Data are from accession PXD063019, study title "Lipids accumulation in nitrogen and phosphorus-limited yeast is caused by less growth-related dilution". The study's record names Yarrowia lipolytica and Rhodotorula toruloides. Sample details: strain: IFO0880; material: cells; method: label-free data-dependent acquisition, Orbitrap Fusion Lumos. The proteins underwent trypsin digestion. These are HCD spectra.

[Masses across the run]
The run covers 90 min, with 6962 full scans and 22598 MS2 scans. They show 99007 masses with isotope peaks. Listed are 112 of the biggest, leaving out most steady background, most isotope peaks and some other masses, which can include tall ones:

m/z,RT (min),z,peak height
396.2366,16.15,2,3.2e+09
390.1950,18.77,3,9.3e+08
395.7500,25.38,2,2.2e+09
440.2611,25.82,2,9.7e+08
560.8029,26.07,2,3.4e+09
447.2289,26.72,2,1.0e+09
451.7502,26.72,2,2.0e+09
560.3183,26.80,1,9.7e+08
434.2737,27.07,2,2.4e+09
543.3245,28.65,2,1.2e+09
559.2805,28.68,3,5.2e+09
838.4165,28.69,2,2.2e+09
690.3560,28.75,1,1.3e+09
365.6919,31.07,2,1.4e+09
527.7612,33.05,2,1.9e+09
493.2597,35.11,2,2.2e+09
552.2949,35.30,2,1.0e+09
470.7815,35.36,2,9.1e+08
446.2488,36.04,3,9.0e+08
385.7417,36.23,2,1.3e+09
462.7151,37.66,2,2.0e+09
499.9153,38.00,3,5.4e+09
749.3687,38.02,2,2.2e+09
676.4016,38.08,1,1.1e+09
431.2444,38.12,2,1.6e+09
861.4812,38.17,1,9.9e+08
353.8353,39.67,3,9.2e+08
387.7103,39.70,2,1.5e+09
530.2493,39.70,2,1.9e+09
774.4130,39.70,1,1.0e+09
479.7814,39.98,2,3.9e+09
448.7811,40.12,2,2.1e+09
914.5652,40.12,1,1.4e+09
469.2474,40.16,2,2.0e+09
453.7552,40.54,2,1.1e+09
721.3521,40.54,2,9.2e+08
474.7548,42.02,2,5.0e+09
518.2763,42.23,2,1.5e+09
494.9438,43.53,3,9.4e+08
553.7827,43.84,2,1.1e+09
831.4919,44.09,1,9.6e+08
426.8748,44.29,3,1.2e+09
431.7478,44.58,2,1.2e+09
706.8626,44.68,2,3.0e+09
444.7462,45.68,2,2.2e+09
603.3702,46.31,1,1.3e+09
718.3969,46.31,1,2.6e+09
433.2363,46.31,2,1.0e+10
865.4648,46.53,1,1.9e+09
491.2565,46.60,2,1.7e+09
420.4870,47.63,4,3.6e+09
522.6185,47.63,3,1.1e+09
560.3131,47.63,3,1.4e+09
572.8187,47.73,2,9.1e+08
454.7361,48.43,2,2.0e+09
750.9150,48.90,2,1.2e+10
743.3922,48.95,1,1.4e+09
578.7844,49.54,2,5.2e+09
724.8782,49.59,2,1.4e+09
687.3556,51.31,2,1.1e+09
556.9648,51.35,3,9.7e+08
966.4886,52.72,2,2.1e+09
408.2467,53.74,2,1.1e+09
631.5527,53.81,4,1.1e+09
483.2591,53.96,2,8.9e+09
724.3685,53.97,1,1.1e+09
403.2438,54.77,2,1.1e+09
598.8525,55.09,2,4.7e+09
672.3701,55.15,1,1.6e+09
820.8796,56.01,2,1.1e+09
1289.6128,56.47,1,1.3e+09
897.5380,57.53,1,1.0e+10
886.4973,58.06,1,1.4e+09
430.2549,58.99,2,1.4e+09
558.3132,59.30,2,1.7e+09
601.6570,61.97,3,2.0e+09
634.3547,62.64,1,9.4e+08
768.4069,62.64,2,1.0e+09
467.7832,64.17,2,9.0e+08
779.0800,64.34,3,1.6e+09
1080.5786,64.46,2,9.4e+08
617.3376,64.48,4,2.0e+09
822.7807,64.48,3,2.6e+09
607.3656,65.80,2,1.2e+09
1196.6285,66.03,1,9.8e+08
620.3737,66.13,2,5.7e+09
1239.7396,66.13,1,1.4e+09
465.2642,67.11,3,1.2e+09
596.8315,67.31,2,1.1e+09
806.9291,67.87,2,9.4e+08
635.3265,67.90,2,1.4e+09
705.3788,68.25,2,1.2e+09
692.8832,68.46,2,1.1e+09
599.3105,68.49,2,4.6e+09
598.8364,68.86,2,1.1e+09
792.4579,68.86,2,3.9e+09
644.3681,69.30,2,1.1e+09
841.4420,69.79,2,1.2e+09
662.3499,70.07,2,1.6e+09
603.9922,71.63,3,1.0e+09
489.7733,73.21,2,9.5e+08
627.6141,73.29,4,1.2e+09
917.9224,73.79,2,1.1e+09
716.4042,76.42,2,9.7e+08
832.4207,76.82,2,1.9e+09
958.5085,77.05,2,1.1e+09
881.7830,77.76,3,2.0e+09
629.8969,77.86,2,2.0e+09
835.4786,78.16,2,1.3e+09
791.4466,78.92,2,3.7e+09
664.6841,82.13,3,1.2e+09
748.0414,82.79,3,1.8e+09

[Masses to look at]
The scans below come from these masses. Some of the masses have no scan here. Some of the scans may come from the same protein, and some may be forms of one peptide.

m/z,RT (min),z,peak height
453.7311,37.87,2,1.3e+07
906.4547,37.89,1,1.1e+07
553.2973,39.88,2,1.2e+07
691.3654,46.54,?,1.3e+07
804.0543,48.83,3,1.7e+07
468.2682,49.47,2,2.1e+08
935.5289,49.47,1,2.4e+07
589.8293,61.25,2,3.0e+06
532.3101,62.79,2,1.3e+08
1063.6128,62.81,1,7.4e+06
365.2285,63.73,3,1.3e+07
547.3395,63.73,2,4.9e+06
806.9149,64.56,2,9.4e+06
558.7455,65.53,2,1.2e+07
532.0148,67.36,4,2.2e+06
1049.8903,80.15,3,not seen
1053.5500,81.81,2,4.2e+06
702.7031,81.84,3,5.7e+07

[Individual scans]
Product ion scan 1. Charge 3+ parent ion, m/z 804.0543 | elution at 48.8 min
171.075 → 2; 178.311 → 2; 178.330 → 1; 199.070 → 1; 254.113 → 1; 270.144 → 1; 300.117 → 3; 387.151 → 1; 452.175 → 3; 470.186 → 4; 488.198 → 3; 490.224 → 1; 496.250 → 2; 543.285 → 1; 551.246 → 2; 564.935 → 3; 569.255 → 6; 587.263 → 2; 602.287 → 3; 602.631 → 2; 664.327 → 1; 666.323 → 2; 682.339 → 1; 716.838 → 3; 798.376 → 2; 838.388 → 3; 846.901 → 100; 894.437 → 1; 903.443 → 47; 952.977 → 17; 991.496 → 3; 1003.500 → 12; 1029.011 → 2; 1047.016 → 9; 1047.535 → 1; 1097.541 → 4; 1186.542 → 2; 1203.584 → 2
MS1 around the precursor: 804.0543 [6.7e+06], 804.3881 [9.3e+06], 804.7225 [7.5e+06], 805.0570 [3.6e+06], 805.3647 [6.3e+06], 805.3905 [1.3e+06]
Peptide call: ESTSTVLPYTQPDYERPSSPR
Assignment confidence: very strong
Protein: Proteophosphoglycan ppg4 (FGENESH: predicted gene_6.331, A0A0K3CF14)
Fragment annotation: 199.070 (b2-H2O), 300.117 (b3-H2O), 387.151 (b4-H2O), 488.198 (b5-H2O), 496.250 (y8++), 543.285 (y5), 587.263 (b6-H2O), 602.287 (y10++), 666.323 (y11++), 716.838 (y12++), 798.376 (y13++), 838.388 (y14-NH3++), 846.901 (y14++), 894.437 (y15-H2O++), 903.443 (y15++), 952.977 (y16++), 991.496 (y8), 1003.500 (y17++), 1047.016 (y18++), 1097.541 (y19++), 1186.542 (y10-NH3)

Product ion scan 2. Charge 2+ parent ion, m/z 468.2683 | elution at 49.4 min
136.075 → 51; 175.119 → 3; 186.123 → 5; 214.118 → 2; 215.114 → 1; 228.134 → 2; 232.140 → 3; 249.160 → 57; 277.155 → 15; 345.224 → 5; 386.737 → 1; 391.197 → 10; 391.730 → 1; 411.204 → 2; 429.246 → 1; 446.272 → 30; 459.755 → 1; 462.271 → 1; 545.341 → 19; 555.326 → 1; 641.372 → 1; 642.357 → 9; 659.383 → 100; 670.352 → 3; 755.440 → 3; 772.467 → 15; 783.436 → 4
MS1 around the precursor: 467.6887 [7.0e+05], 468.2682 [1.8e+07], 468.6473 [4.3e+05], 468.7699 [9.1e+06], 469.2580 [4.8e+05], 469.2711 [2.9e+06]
Peptide call: YLNVTLGR
Assignment confidence: very strong
Protein: CTP synthase (RHTO0S_04e04390g, A0A061AP86)
Fragment annotation: 136.075 (immonium Y), 175.119 (y1), 186.123 (internal NV-CO), 214.118 (internal NV), 215.114 (y2-NH3), 228.134 (internal LN), 232.140 (y2), 249.160 (a2), 277.155 (b2), 345.224 (y3), 386.737 (y7++), 391.197 (b3), 429.246 (y4-NH3), 446.272 (y4), 459.755 (p-NH3++), 545.341 (y5), 641.372 (y6-H2O), 642.357 (y6-NH3), 659.383 (y6), 755.440 (y7-NH3), 772.467 (y7)

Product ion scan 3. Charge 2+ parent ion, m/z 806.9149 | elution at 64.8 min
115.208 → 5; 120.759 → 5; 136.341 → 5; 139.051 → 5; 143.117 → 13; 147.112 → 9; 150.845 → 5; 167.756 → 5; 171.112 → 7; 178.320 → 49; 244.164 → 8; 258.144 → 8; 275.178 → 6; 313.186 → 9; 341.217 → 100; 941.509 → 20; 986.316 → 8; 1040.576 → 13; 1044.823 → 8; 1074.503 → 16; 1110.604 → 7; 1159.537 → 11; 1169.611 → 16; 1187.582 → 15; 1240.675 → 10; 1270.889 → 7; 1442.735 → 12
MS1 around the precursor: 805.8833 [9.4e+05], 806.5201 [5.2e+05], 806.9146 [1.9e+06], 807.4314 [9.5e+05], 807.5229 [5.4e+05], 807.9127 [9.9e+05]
Peptide call: VASDAEVEMNLLPPK
Assignment confidence: very strong
Protein: methylisocitrate lyase (FGENESH: predicted gene_5.362, A0A0K3CIB4)
Fragment annotation: 143.117 (a2), 147.112 (y1), 171.112 (b2), 244.164 (y2), 258.144 (b3), 341.217 (y3), 941.509 (y8), 1040.576 (y9), 1159.537 (b11), 1169.611 (y10)

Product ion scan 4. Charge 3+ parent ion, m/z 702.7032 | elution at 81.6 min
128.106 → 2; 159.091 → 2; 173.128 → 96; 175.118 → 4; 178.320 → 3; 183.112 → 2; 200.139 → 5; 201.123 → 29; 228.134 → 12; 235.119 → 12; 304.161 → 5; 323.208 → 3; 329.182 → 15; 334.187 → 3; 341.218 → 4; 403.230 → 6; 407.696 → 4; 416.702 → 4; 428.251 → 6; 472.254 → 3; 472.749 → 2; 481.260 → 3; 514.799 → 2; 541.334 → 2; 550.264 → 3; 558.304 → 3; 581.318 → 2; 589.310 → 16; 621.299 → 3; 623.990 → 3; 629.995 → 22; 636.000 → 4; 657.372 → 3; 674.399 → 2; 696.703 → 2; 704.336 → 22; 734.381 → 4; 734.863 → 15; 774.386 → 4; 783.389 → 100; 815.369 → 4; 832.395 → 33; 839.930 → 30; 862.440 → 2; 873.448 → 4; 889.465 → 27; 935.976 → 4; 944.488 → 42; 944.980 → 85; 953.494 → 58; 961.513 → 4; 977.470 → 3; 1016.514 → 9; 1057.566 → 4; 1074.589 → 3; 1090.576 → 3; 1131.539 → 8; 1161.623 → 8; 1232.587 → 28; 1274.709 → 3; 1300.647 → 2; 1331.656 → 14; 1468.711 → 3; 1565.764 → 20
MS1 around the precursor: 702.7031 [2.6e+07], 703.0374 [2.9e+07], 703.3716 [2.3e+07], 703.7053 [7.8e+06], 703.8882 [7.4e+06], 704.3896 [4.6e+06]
Peptide call: TVQVIPHVTDAIQDWVER
Assignment confidence: very strong
Protein: CTP synthase (RHTO0S_04e04390g, A0A061AP86)
Fragment annotation: 159.091 (immonium W), 173.128 (a2), 175.118 (y1), 183.112 (b2-H2O), 200.139 (internal VQ-CO), 201.123 (b2), 228.134 (internal VQ), 235.119 (internal PH), 304.161 (y2), 329.182 (b3), 334.187 (internal PHV), 341.218 (internal QVI), 403.230 (y3), 407.696 (y6-H2O++), 416.702 (y6++), 428.251 (b4), 541.334 (b5), 550.264 (internal PHVTD), 581.318 (b11++), 589.310 (y4), 621.299 (internal PHVTDA), 636.000 (y16+++), 696.703 (p-H2O+++), 704.336 (y5), 734.863 (y12++), 774.386 (y13-H2O++), 783.389 (y13++), 815.369 (y6-NH3), 832.395 (y6), 839.930 (y14++), 889.465 (y15++), 944.488 (y16-H2O++), 944.980 (y16-NH3++), 953.494 (y16++), 1016.514 (y8), 1131.539 (y9), 1161.623 (b11), 1232.587 (y10), 1274.709 (b12), 1331.656 (y11), 1468.711 (y12), 1565.764 (y13)

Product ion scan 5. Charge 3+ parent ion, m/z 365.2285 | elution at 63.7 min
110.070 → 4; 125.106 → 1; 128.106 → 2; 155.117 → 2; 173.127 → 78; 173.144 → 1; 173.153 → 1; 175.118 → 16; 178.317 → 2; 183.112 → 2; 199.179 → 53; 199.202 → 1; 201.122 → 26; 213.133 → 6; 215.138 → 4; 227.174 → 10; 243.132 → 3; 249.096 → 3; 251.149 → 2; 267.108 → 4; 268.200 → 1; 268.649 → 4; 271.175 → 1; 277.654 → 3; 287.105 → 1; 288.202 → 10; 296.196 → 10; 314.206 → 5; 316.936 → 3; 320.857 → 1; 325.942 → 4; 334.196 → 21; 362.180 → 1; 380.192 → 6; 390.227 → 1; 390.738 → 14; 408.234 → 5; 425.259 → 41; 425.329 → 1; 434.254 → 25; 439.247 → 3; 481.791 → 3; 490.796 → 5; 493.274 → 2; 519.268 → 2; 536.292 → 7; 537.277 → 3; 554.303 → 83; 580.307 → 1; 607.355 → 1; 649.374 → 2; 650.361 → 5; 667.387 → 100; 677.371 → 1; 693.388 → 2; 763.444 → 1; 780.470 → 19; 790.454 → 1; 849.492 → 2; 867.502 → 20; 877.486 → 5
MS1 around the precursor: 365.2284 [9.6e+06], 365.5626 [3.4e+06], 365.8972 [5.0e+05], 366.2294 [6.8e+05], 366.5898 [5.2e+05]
Peptide call: LLSLIEHLR
Assignment confidence: very strong
Protein: BY PROTMAP: gi|472583336|gb|EMS20979.1| S-adenosylmethionine-dependent methyltransferase [Rhodosporidium toruloides NP11] gi|647401749|emb|CDR48104.1| RHTO0S16e01332g1_1 [Rhodosporidium toruloides] (FGENESH: predicted gene_2.270, A0A0K3C9M9)
Fragment annotation: 110.070 (immonium H), 173.127 (internal LS-CO), 175.118 (y1), 183.112 (internal LS-H2O), 199.179 (a2), 201.122 (internal LS), 213.133 (y3++), 215.138 (internal IE-CO), 227.174 (b2), 243.132 (internal IE), 249.096 (internal EH-H2O), 251.149 (internal HL), 267.108 (internal EH), 268.649 (y4-H2O++), 271.175 (y2-NH3), 277.654 (y4++), 288.202 (y2), 296.196 (b3-H2O), 314.206 (b3), 334.196 (y5++), 362.180 (internal IEH-H2O), 380.192 (internal IEH), 390.738 (y6++), 408.234 (y3-NH3), 425.259 (y3), 434.254 (y7++), 481.791 (y8-H2O++), 490.796 (y8++), 493.274 (internal LIEH), 536.292 (y4-H2O), 537.277 (y4-NH3), 554.303 (y4), 649.374 (y5-H2O), 650.361 (y5-NH3), 667.387 (y5), 763.444 (y6-NH3), 780.470 (y6), 849.492 (y7-H2O), 867.502 (y7)

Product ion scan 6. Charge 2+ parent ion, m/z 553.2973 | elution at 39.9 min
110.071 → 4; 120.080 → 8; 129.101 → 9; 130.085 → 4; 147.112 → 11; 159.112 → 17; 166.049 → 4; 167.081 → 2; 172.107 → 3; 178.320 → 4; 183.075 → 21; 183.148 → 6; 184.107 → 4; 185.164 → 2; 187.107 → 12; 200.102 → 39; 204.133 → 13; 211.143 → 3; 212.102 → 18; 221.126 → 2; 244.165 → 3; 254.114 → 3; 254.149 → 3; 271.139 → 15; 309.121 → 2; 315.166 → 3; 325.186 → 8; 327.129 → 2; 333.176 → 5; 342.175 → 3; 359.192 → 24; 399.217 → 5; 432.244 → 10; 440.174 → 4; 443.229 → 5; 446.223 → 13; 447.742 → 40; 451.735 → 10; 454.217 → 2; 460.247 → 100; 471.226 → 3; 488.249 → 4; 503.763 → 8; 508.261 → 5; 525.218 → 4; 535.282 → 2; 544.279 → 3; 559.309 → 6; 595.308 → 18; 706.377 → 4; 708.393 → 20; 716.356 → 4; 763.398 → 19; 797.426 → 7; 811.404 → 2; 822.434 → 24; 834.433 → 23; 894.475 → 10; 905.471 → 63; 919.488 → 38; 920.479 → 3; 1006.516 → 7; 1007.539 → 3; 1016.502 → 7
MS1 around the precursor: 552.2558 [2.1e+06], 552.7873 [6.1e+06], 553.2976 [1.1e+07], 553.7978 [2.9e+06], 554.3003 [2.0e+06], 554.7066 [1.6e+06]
Peptide call: VSPNLYVEGK
Assignment confidence: very strong
Protein: methylisocitrate lyase (FGENESH: predicted gene_5.362, A0A0K3CIB4)
Fragment annotation: 129.101 (y1-H2O), 130.085 (y1-NH3), 147.112 (y1), 159.112 (a2), 184.107 (internal PN-CO), 187.107 (b2), 204.133 (y2), 212.102 (internal PN), 315.166 (y3-H2O), 325.186 (internal PNL), 333.176 (y3), 432.244 (y4), 451.735 (y8-NH3++), 460.247 (y8++), 488.249 (internal PNLY), 503.763 (y9++), 595.308 (y5), 708.393 (y6), 716.356 (internal PNLYVE), 822.434 (y7), 919.488 (y8), 1006.516 (y9)
Likely co-fragmented peptide: AQAAGFLSPDK [z=2] - 200.102 (b2), 271.139 (b3), 342.175 (b4), 359.192 (y3), 446.223 (y4), 559.309 (y5), 706.377 (y6), 763.398 (y7), 834.433 (y8), 905.471 (y9)

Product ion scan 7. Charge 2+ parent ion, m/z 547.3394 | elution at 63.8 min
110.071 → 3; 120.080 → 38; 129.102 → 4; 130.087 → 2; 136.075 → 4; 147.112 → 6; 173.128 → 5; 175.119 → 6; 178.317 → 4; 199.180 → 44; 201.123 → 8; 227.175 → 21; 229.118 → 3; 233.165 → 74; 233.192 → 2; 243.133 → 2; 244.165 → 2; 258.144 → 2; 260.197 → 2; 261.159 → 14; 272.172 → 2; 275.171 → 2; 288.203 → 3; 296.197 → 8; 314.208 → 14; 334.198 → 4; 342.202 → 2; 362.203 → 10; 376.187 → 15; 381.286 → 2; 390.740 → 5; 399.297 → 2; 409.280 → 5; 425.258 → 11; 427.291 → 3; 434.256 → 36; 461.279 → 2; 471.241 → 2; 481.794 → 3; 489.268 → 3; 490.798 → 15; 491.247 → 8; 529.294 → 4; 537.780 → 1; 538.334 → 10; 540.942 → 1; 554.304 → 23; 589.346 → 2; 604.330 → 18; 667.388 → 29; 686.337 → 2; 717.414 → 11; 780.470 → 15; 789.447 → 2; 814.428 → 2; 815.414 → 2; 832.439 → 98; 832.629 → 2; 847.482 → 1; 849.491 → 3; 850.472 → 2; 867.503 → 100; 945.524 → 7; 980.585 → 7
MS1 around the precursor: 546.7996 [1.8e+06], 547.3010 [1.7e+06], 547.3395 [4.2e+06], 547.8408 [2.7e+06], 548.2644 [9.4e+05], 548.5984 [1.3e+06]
Same neutral mass as scan 5, in a different charge state and at about the same time. Recurring here: that scan's y4, y5, y5++, y6, y6++, y7, y7++ and y8++.
Peptide call: LLSLIEHLR
Assignment confidence: very strong
Protein: BY PROTMAP: gi|472583336|gb|EMS20979.1| S-adenosylmethionine-dependent methyltransferase [Rhodosporidium toruloides NP11] gi|647401749|emb|CDR48104.1| RHTO0S16e01332g1_1 [Rhodosporidium toruloides] (FGENESH: predicted gene_2.270, A0A0K3C9M9)
Fragment annotation: 110.071 (immonium H), 173.128 (internal LS-CO), 175.119 (y1), 199.180 (a2), 201.123 (internal LS), 227.175 (b2), 243.133 (internal IE), 288.203 (y2), 296.197 (b3-H2O), 314.208 (b3), 334.198 (y5++), 390.740 (y6++), 399.297 (a4), 409.280 (b4-H2O), 425.258 (y3), 427.291 (b4), 434.256 (y7++), 481.794 (y8-H2O++), 490.798 (y8++), 538.334 (p-H2O++), 554.304 (y4), 667.388 (y5), 780.470 (y6), 849.491 (y7-H2O), 850.472 (y7-NH3), 867.503 (y7), 980.585 (y8)

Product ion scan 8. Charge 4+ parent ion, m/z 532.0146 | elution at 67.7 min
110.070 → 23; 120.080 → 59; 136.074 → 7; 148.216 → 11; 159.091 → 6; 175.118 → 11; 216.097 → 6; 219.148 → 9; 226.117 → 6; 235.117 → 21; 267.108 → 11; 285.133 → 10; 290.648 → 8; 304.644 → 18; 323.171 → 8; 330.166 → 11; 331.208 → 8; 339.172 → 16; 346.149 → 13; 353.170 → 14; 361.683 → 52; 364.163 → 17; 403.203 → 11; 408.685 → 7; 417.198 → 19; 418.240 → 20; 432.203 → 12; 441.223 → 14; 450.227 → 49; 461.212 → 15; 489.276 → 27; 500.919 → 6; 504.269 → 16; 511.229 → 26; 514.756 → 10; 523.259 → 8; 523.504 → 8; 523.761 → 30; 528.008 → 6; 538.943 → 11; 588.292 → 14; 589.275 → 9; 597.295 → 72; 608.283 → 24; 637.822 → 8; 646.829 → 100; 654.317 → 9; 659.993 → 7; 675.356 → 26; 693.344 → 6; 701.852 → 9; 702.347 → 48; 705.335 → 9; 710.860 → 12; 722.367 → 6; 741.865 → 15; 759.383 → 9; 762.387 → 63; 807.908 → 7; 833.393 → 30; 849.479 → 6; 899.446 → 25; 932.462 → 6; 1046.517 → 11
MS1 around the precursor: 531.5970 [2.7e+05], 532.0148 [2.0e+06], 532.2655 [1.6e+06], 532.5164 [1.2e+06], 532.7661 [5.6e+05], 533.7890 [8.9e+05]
Peptide call: FPHEPPQVFFHSWASGVR
Assignment confidence: very strong
Protein: methylisocitrate lyase (FGENESH: predicted gene_5.362, A0A0K3CIB4)
Fragment annotation: 110.070 (immonium H), 120.080 (immonium F), 159.091 (immonium W), 175.118 (y1), 216.097 (internal ASG), 226.117 (internal PQ), 235.117 (internal PH), 267.108 (internal HE), 285.133 (internal FH), 304.644 (b5++), 323.171 (internal PPQ), 331.208 (y3), 346.149 (internal PHE-H2O), 353.170 (b6++), 364.163 (internal PHE), 408.685 (b7-NH3++), 417.198 (b7++), 418.240 (y4), 432.203 (internal FFH), 441.223 (y8-H2O++), 450.227 (y8++), 461.212 (internal PHEP), 489.276 (y5), 511.229 (b4), 514.756 (y9-H2O++), 523.761 (y9++), 538.943 (y14+++), 588.292 (y10-H2O++), 597.295 (y10++), 608.283 (b5), 637.822 (y11-H2O++), 646.829 (y11++), 659.993 (y17+++), 675.356 (y6), 701.852 (y12-H2O++), 702.347 (y12-NH3++), 705.335 (b6), 710.860 (y12++), 759.383 (y13++), 762.387 (y7), 807.908 (y14++), 833.393 (b7), 899.446 (y8), 932.462 (b8), 1046.517 (y9)

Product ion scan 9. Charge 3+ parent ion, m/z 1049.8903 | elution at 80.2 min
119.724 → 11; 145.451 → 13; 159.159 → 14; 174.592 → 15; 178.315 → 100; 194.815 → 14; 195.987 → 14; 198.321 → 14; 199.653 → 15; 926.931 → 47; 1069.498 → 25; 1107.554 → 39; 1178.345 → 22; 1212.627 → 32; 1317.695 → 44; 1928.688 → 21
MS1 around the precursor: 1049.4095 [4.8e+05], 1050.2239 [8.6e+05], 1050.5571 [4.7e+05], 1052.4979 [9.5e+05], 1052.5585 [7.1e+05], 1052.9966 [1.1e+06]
Peptide call: unidentified

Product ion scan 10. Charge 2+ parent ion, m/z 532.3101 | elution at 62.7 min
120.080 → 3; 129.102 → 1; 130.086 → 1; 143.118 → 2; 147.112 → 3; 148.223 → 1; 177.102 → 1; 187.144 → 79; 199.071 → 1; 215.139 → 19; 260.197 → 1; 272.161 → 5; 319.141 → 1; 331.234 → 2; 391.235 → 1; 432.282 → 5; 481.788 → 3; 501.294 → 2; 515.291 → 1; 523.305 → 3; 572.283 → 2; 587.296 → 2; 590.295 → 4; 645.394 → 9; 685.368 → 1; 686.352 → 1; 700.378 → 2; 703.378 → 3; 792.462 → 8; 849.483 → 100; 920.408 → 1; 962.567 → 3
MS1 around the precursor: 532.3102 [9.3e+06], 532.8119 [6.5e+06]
Peptide call: TLGFNVTAIK
Assignment confidence: very strong
Protein: CTP synthase (RHTO0S_04e04390g, A0A061AP86)
Fragment annotation: 120.080 (immonium F), 129.102 (y1-H2O), 130.086 (y1-NH3), 147.112 (y1), 187.144 (a2), 215.139 (b2), 260.197 (y2), 272.161 (b3), 319.141 (internal GFN), 331.234 (y3), 432.282 (y4), 481.788 (y9++), 523.305 (p-H2O++), 645.394 (y6), 792.462 (y7), 849.483 (y8), 962.567 (y9)

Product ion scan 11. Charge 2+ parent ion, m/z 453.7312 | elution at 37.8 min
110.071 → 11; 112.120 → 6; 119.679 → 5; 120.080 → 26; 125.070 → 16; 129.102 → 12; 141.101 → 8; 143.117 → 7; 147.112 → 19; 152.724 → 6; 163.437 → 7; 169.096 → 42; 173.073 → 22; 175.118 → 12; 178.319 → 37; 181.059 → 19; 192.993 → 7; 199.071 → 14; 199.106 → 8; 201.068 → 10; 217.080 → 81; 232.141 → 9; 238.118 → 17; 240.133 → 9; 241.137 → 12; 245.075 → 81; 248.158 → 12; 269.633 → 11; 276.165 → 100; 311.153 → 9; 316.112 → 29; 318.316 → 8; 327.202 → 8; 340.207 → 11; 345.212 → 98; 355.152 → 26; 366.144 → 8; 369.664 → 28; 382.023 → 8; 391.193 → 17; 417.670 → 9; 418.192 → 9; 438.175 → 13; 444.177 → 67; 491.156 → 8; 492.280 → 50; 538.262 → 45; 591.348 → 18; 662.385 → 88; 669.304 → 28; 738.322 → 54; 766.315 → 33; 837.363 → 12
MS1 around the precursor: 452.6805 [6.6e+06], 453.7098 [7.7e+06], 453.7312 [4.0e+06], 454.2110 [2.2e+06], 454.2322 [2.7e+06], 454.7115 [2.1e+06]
Peptide call: DEAVFPTK
Assignment confidence: very strong
Protein: Mob1/phocein family protein (Rt10032_c09g3946, A0A511KHS5)
Fragment annotation: 120.080 (immonium F), 129.102 (y1-H2O), 147.112 (y1), 217.080 (a2), 245.075 (b2), 248.158 (y2), 316.112 (b3), 327.202 (y3-H2O), 345.212 (y3), 492.280 (y4), 591.348 (y5), 662.385 (y6)

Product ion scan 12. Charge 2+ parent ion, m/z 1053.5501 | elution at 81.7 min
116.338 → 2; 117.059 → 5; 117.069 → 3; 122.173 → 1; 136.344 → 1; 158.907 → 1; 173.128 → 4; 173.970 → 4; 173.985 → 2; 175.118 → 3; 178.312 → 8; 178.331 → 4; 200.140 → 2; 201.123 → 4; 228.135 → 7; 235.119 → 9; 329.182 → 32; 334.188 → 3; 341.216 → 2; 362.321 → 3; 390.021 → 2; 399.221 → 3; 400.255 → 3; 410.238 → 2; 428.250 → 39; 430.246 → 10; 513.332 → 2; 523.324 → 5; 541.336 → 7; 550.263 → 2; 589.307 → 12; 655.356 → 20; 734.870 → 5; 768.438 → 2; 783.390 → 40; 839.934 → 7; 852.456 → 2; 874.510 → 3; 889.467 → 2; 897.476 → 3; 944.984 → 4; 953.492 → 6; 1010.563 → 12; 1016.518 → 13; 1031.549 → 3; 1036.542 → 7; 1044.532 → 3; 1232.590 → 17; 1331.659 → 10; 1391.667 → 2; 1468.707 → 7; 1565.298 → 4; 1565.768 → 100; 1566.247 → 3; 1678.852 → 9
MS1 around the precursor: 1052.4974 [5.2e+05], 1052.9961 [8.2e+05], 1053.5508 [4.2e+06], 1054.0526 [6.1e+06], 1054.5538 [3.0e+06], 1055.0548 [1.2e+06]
Same neutral mass as scan 4, in a different charge state and at about the same time. Shared peaks include that scan's y11, y12, y12++, y13, y13++, y14++, y15++ and y16++.
Peptide call: TVQVIPHVTDAIQDWVER
Assignment confidence: very strong
Protein: CTP synthase (RHTO0S_04e04390g, A0A061AP86)
Fragment annotation: 173.128 (a2), 175.118 (y1), 200.140 (internal VQ-CO), 201.123 (b2), 228.135 (internal VQ), 235.119 (internal PH), 329.182 (b3), 334.188 (internal PHV), 341.216 (internal QVI), 400.255 (a4), 410.238 (b4-H2O), 428.250 (b4), 523.324 (b5-H2O), 541.336 (b5), 550.263 (internal PHVTD), 589.307 (y4), 734.870 (y12++), 783.390 (y13++), 839.934 (y14++), 874.510 (b8), 889.467 (y15++), 944.984 (y16-NH3++), 953.492 (y16++), 1016.518 (y8), 1044.532 (p-H2O++), 1232.590 (y10), 1331.659 (y11), 1468.707 (y12), 1565.768 (y13), 1678.852 (y14)

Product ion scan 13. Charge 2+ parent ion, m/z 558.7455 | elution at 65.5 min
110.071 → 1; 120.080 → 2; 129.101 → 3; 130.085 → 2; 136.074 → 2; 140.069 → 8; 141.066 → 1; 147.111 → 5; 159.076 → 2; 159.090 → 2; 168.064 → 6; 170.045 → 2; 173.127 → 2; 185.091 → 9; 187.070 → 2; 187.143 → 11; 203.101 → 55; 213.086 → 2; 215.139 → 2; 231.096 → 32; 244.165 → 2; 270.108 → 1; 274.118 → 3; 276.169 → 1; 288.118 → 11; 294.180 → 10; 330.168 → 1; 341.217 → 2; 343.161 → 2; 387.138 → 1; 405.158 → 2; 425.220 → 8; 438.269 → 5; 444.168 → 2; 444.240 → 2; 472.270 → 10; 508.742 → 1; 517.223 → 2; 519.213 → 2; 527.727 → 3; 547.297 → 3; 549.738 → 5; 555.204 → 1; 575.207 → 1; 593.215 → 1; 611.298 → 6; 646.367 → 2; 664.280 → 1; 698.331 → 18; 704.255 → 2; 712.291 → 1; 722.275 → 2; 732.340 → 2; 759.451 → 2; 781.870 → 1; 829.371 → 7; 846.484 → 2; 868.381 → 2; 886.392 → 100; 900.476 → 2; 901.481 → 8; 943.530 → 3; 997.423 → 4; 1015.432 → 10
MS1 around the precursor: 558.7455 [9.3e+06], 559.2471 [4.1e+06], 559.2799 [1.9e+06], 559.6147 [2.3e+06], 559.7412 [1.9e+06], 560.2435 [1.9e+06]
Peptide call: TEGMSWMFK
Assignment confidence: very strong
Protein: Mitochondrial dicarboxylate carrier (FGENESH: predicted gene_4.5, A0A0K3CBX0)
Fragment annotation: 120.080 (immonium F), 129.101 (y1-H2O), 130.085 (y1-NH3), 147.111 (y1), 159.076 (internal EG-CO), 159.090 (immonium W), 187.070 (internal EG), 203.101 (a2), 213.086 (b2-H2O), 231.096 (b2), 270.108 (b3-H2O), 274.118 (internal SW), 276.169 (y2-H2O), 288.118 (b3), 294.180 (y2), 405.158 (internal MSW), 425.220 (y3), 549.738 (p-H2O++), 611.298 (y4), 698.331 (y5), 829.371 (y6), 868.381 (y7-H2O), 886.392 (y7), 997.423 (y8-H2O), 1015.432 (y8)

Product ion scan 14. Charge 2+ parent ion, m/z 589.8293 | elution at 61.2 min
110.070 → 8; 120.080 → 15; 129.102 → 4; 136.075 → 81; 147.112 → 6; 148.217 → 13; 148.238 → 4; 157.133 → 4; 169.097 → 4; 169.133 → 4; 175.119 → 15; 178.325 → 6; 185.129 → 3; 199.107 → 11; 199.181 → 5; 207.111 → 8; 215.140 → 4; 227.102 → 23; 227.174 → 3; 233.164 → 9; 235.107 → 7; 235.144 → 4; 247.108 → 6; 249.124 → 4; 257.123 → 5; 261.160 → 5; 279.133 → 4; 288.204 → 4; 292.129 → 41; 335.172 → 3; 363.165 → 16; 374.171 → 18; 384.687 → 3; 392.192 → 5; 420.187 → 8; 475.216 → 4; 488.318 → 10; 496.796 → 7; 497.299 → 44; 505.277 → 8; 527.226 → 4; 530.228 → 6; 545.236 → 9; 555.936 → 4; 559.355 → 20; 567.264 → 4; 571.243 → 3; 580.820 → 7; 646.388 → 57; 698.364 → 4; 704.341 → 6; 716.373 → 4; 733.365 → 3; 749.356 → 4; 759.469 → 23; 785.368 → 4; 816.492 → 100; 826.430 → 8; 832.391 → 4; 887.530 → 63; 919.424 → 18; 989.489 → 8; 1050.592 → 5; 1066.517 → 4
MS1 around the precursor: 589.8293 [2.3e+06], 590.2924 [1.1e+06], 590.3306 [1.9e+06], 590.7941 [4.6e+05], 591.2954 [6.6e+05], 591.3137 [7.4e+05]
Peptide call: GAYAGLSASILR
Assignment confidence: very strong
Protein: Mitochondrial dicarboxylate carrier (FGENESH: predicted gene_4.5, A0A0K3CBX0)
Fragment annotation: 136.075 (immonium Y), 175.119 (y1), 199.181 (internal IL-CO), 207.111 (internal AY-CO), 227.174 (internal IL), 235.107 (internal AY), 288.204 (y2), 292.129 (b3), 335.172 (a4), 363.165 (b4), 392.192 (a5), 420.187 (b5), 488.318 (y4), 559.355 (y5), 580.820 (p-H2O++), 646.388 (y6), 759.469 (y7), 816.492 (y8), 887.530 (y9), 1050.592 (y10)

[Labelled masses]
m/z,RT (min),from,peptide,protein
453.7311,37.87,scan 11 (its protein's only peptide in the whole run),DEAVFPTK,Mob1/phocein family protein (A0A511KHS5) (rests on one peptide)
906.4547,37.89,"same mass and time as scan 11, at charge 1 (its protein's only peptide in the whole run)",DEAVFPTK,Mob1/phocein family protein (A0A511KHS5) (rests on one peptide)
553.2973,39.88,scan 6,VSPNLYVEGK,methylisocitrate lyase (A0A0K3CIB4)
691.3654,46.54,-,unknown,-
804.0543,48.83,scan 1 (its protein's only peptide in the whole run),ESTSTVLPYTQPDYERPSSPR,Proteophosphoglycan ppg4 (A0A0K3CF14) (rests on one peptide)
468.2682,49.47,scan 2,YLNVTLGR,CTP synthase (A0A061AP86)
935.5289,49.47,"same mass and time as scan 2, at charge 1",YLNVTLGR,CTP synthase (A0A061AP86)
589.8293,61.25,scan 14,GAYAGLSASILR,Mitochondrial dicarboxylate carrier (A0A0K3CBX0)
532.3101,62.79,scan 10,TLGFNVTAIK,CTP synthase (A0A061AP86)
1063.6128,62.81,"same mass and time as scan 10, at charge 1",TLGFNVTAIK,CTP synthase (A0A061AP86)
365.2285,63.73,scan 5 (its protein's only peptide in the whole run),LLSLIEHLR,BY PROTMAP: gi|472583336|gb|EMS20979.1| S-adenosylmethionine-dependent methyltransferase [Rhodosporidium toruloides NP11] gi|647401749|emb|CDR48104.1| RHTO0S16e01332g1_1 [Rhodosporidium toruloides] (A0A0K3C9M9) (rests on one peptide)
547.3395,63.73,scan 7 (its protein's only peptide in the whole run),LLSLIEHLR,BY PROTMAP: gi|472583336|gb|EMS20979.1| S-adenosylmethionine-dependent methyltransferase [Rhodosporidium toruloides NP11] gi|647401749|emb|CDR48104.1| RHTO0S16e01332g1_1 [Rhodosporidium toruloides] (A0A0K3C9M9) (rests on one peptide)
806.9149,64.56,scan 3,VASDAEVEMNLLPPK,methylisocitrate lyase (A0A0K3CIB4)
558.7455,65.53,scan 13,TEGMSWMFK,Mitochondrial dicarboxylate carrier (A0A0K3CBX0)
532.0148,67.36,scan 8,FPHEPPQVFFHSWASGVR,methylisocitrate lyase (A0A0K3CIB4)
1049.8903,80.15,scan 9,unknown,-
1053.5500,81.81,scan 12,TVQVIPHVTDAIQDWVER,CTP synthase (A0A061AP86)
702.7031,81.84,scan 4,TVQVIPHVTDAIQDWVER,CTP synthase (A0A061AP86)

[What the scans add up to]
- Scans 2, 4, 10 and 12: 3 peptides of CTP synthase (RHTO0S_04e04390g, A0A061AP86). These scans cover residues 29-38, 77-84 and 110-127 of its 600 residues.
- Scans 3, 6 and 8: 3 peptides of methylisocitrate lyase (FGENESH: predicted gene_5.362, A0A0K3CIB4). These scans cover residues 586-600 and 726-753 of its 1481 residues.
- Scans 13 and 14: 2 peptides of Mitochondrial dicarboxylate carrier (FGENESH: predicted gene_4.5, A0A0K3CBX0). These scans cover residues 57-68 and 246-254 of its 288 residues.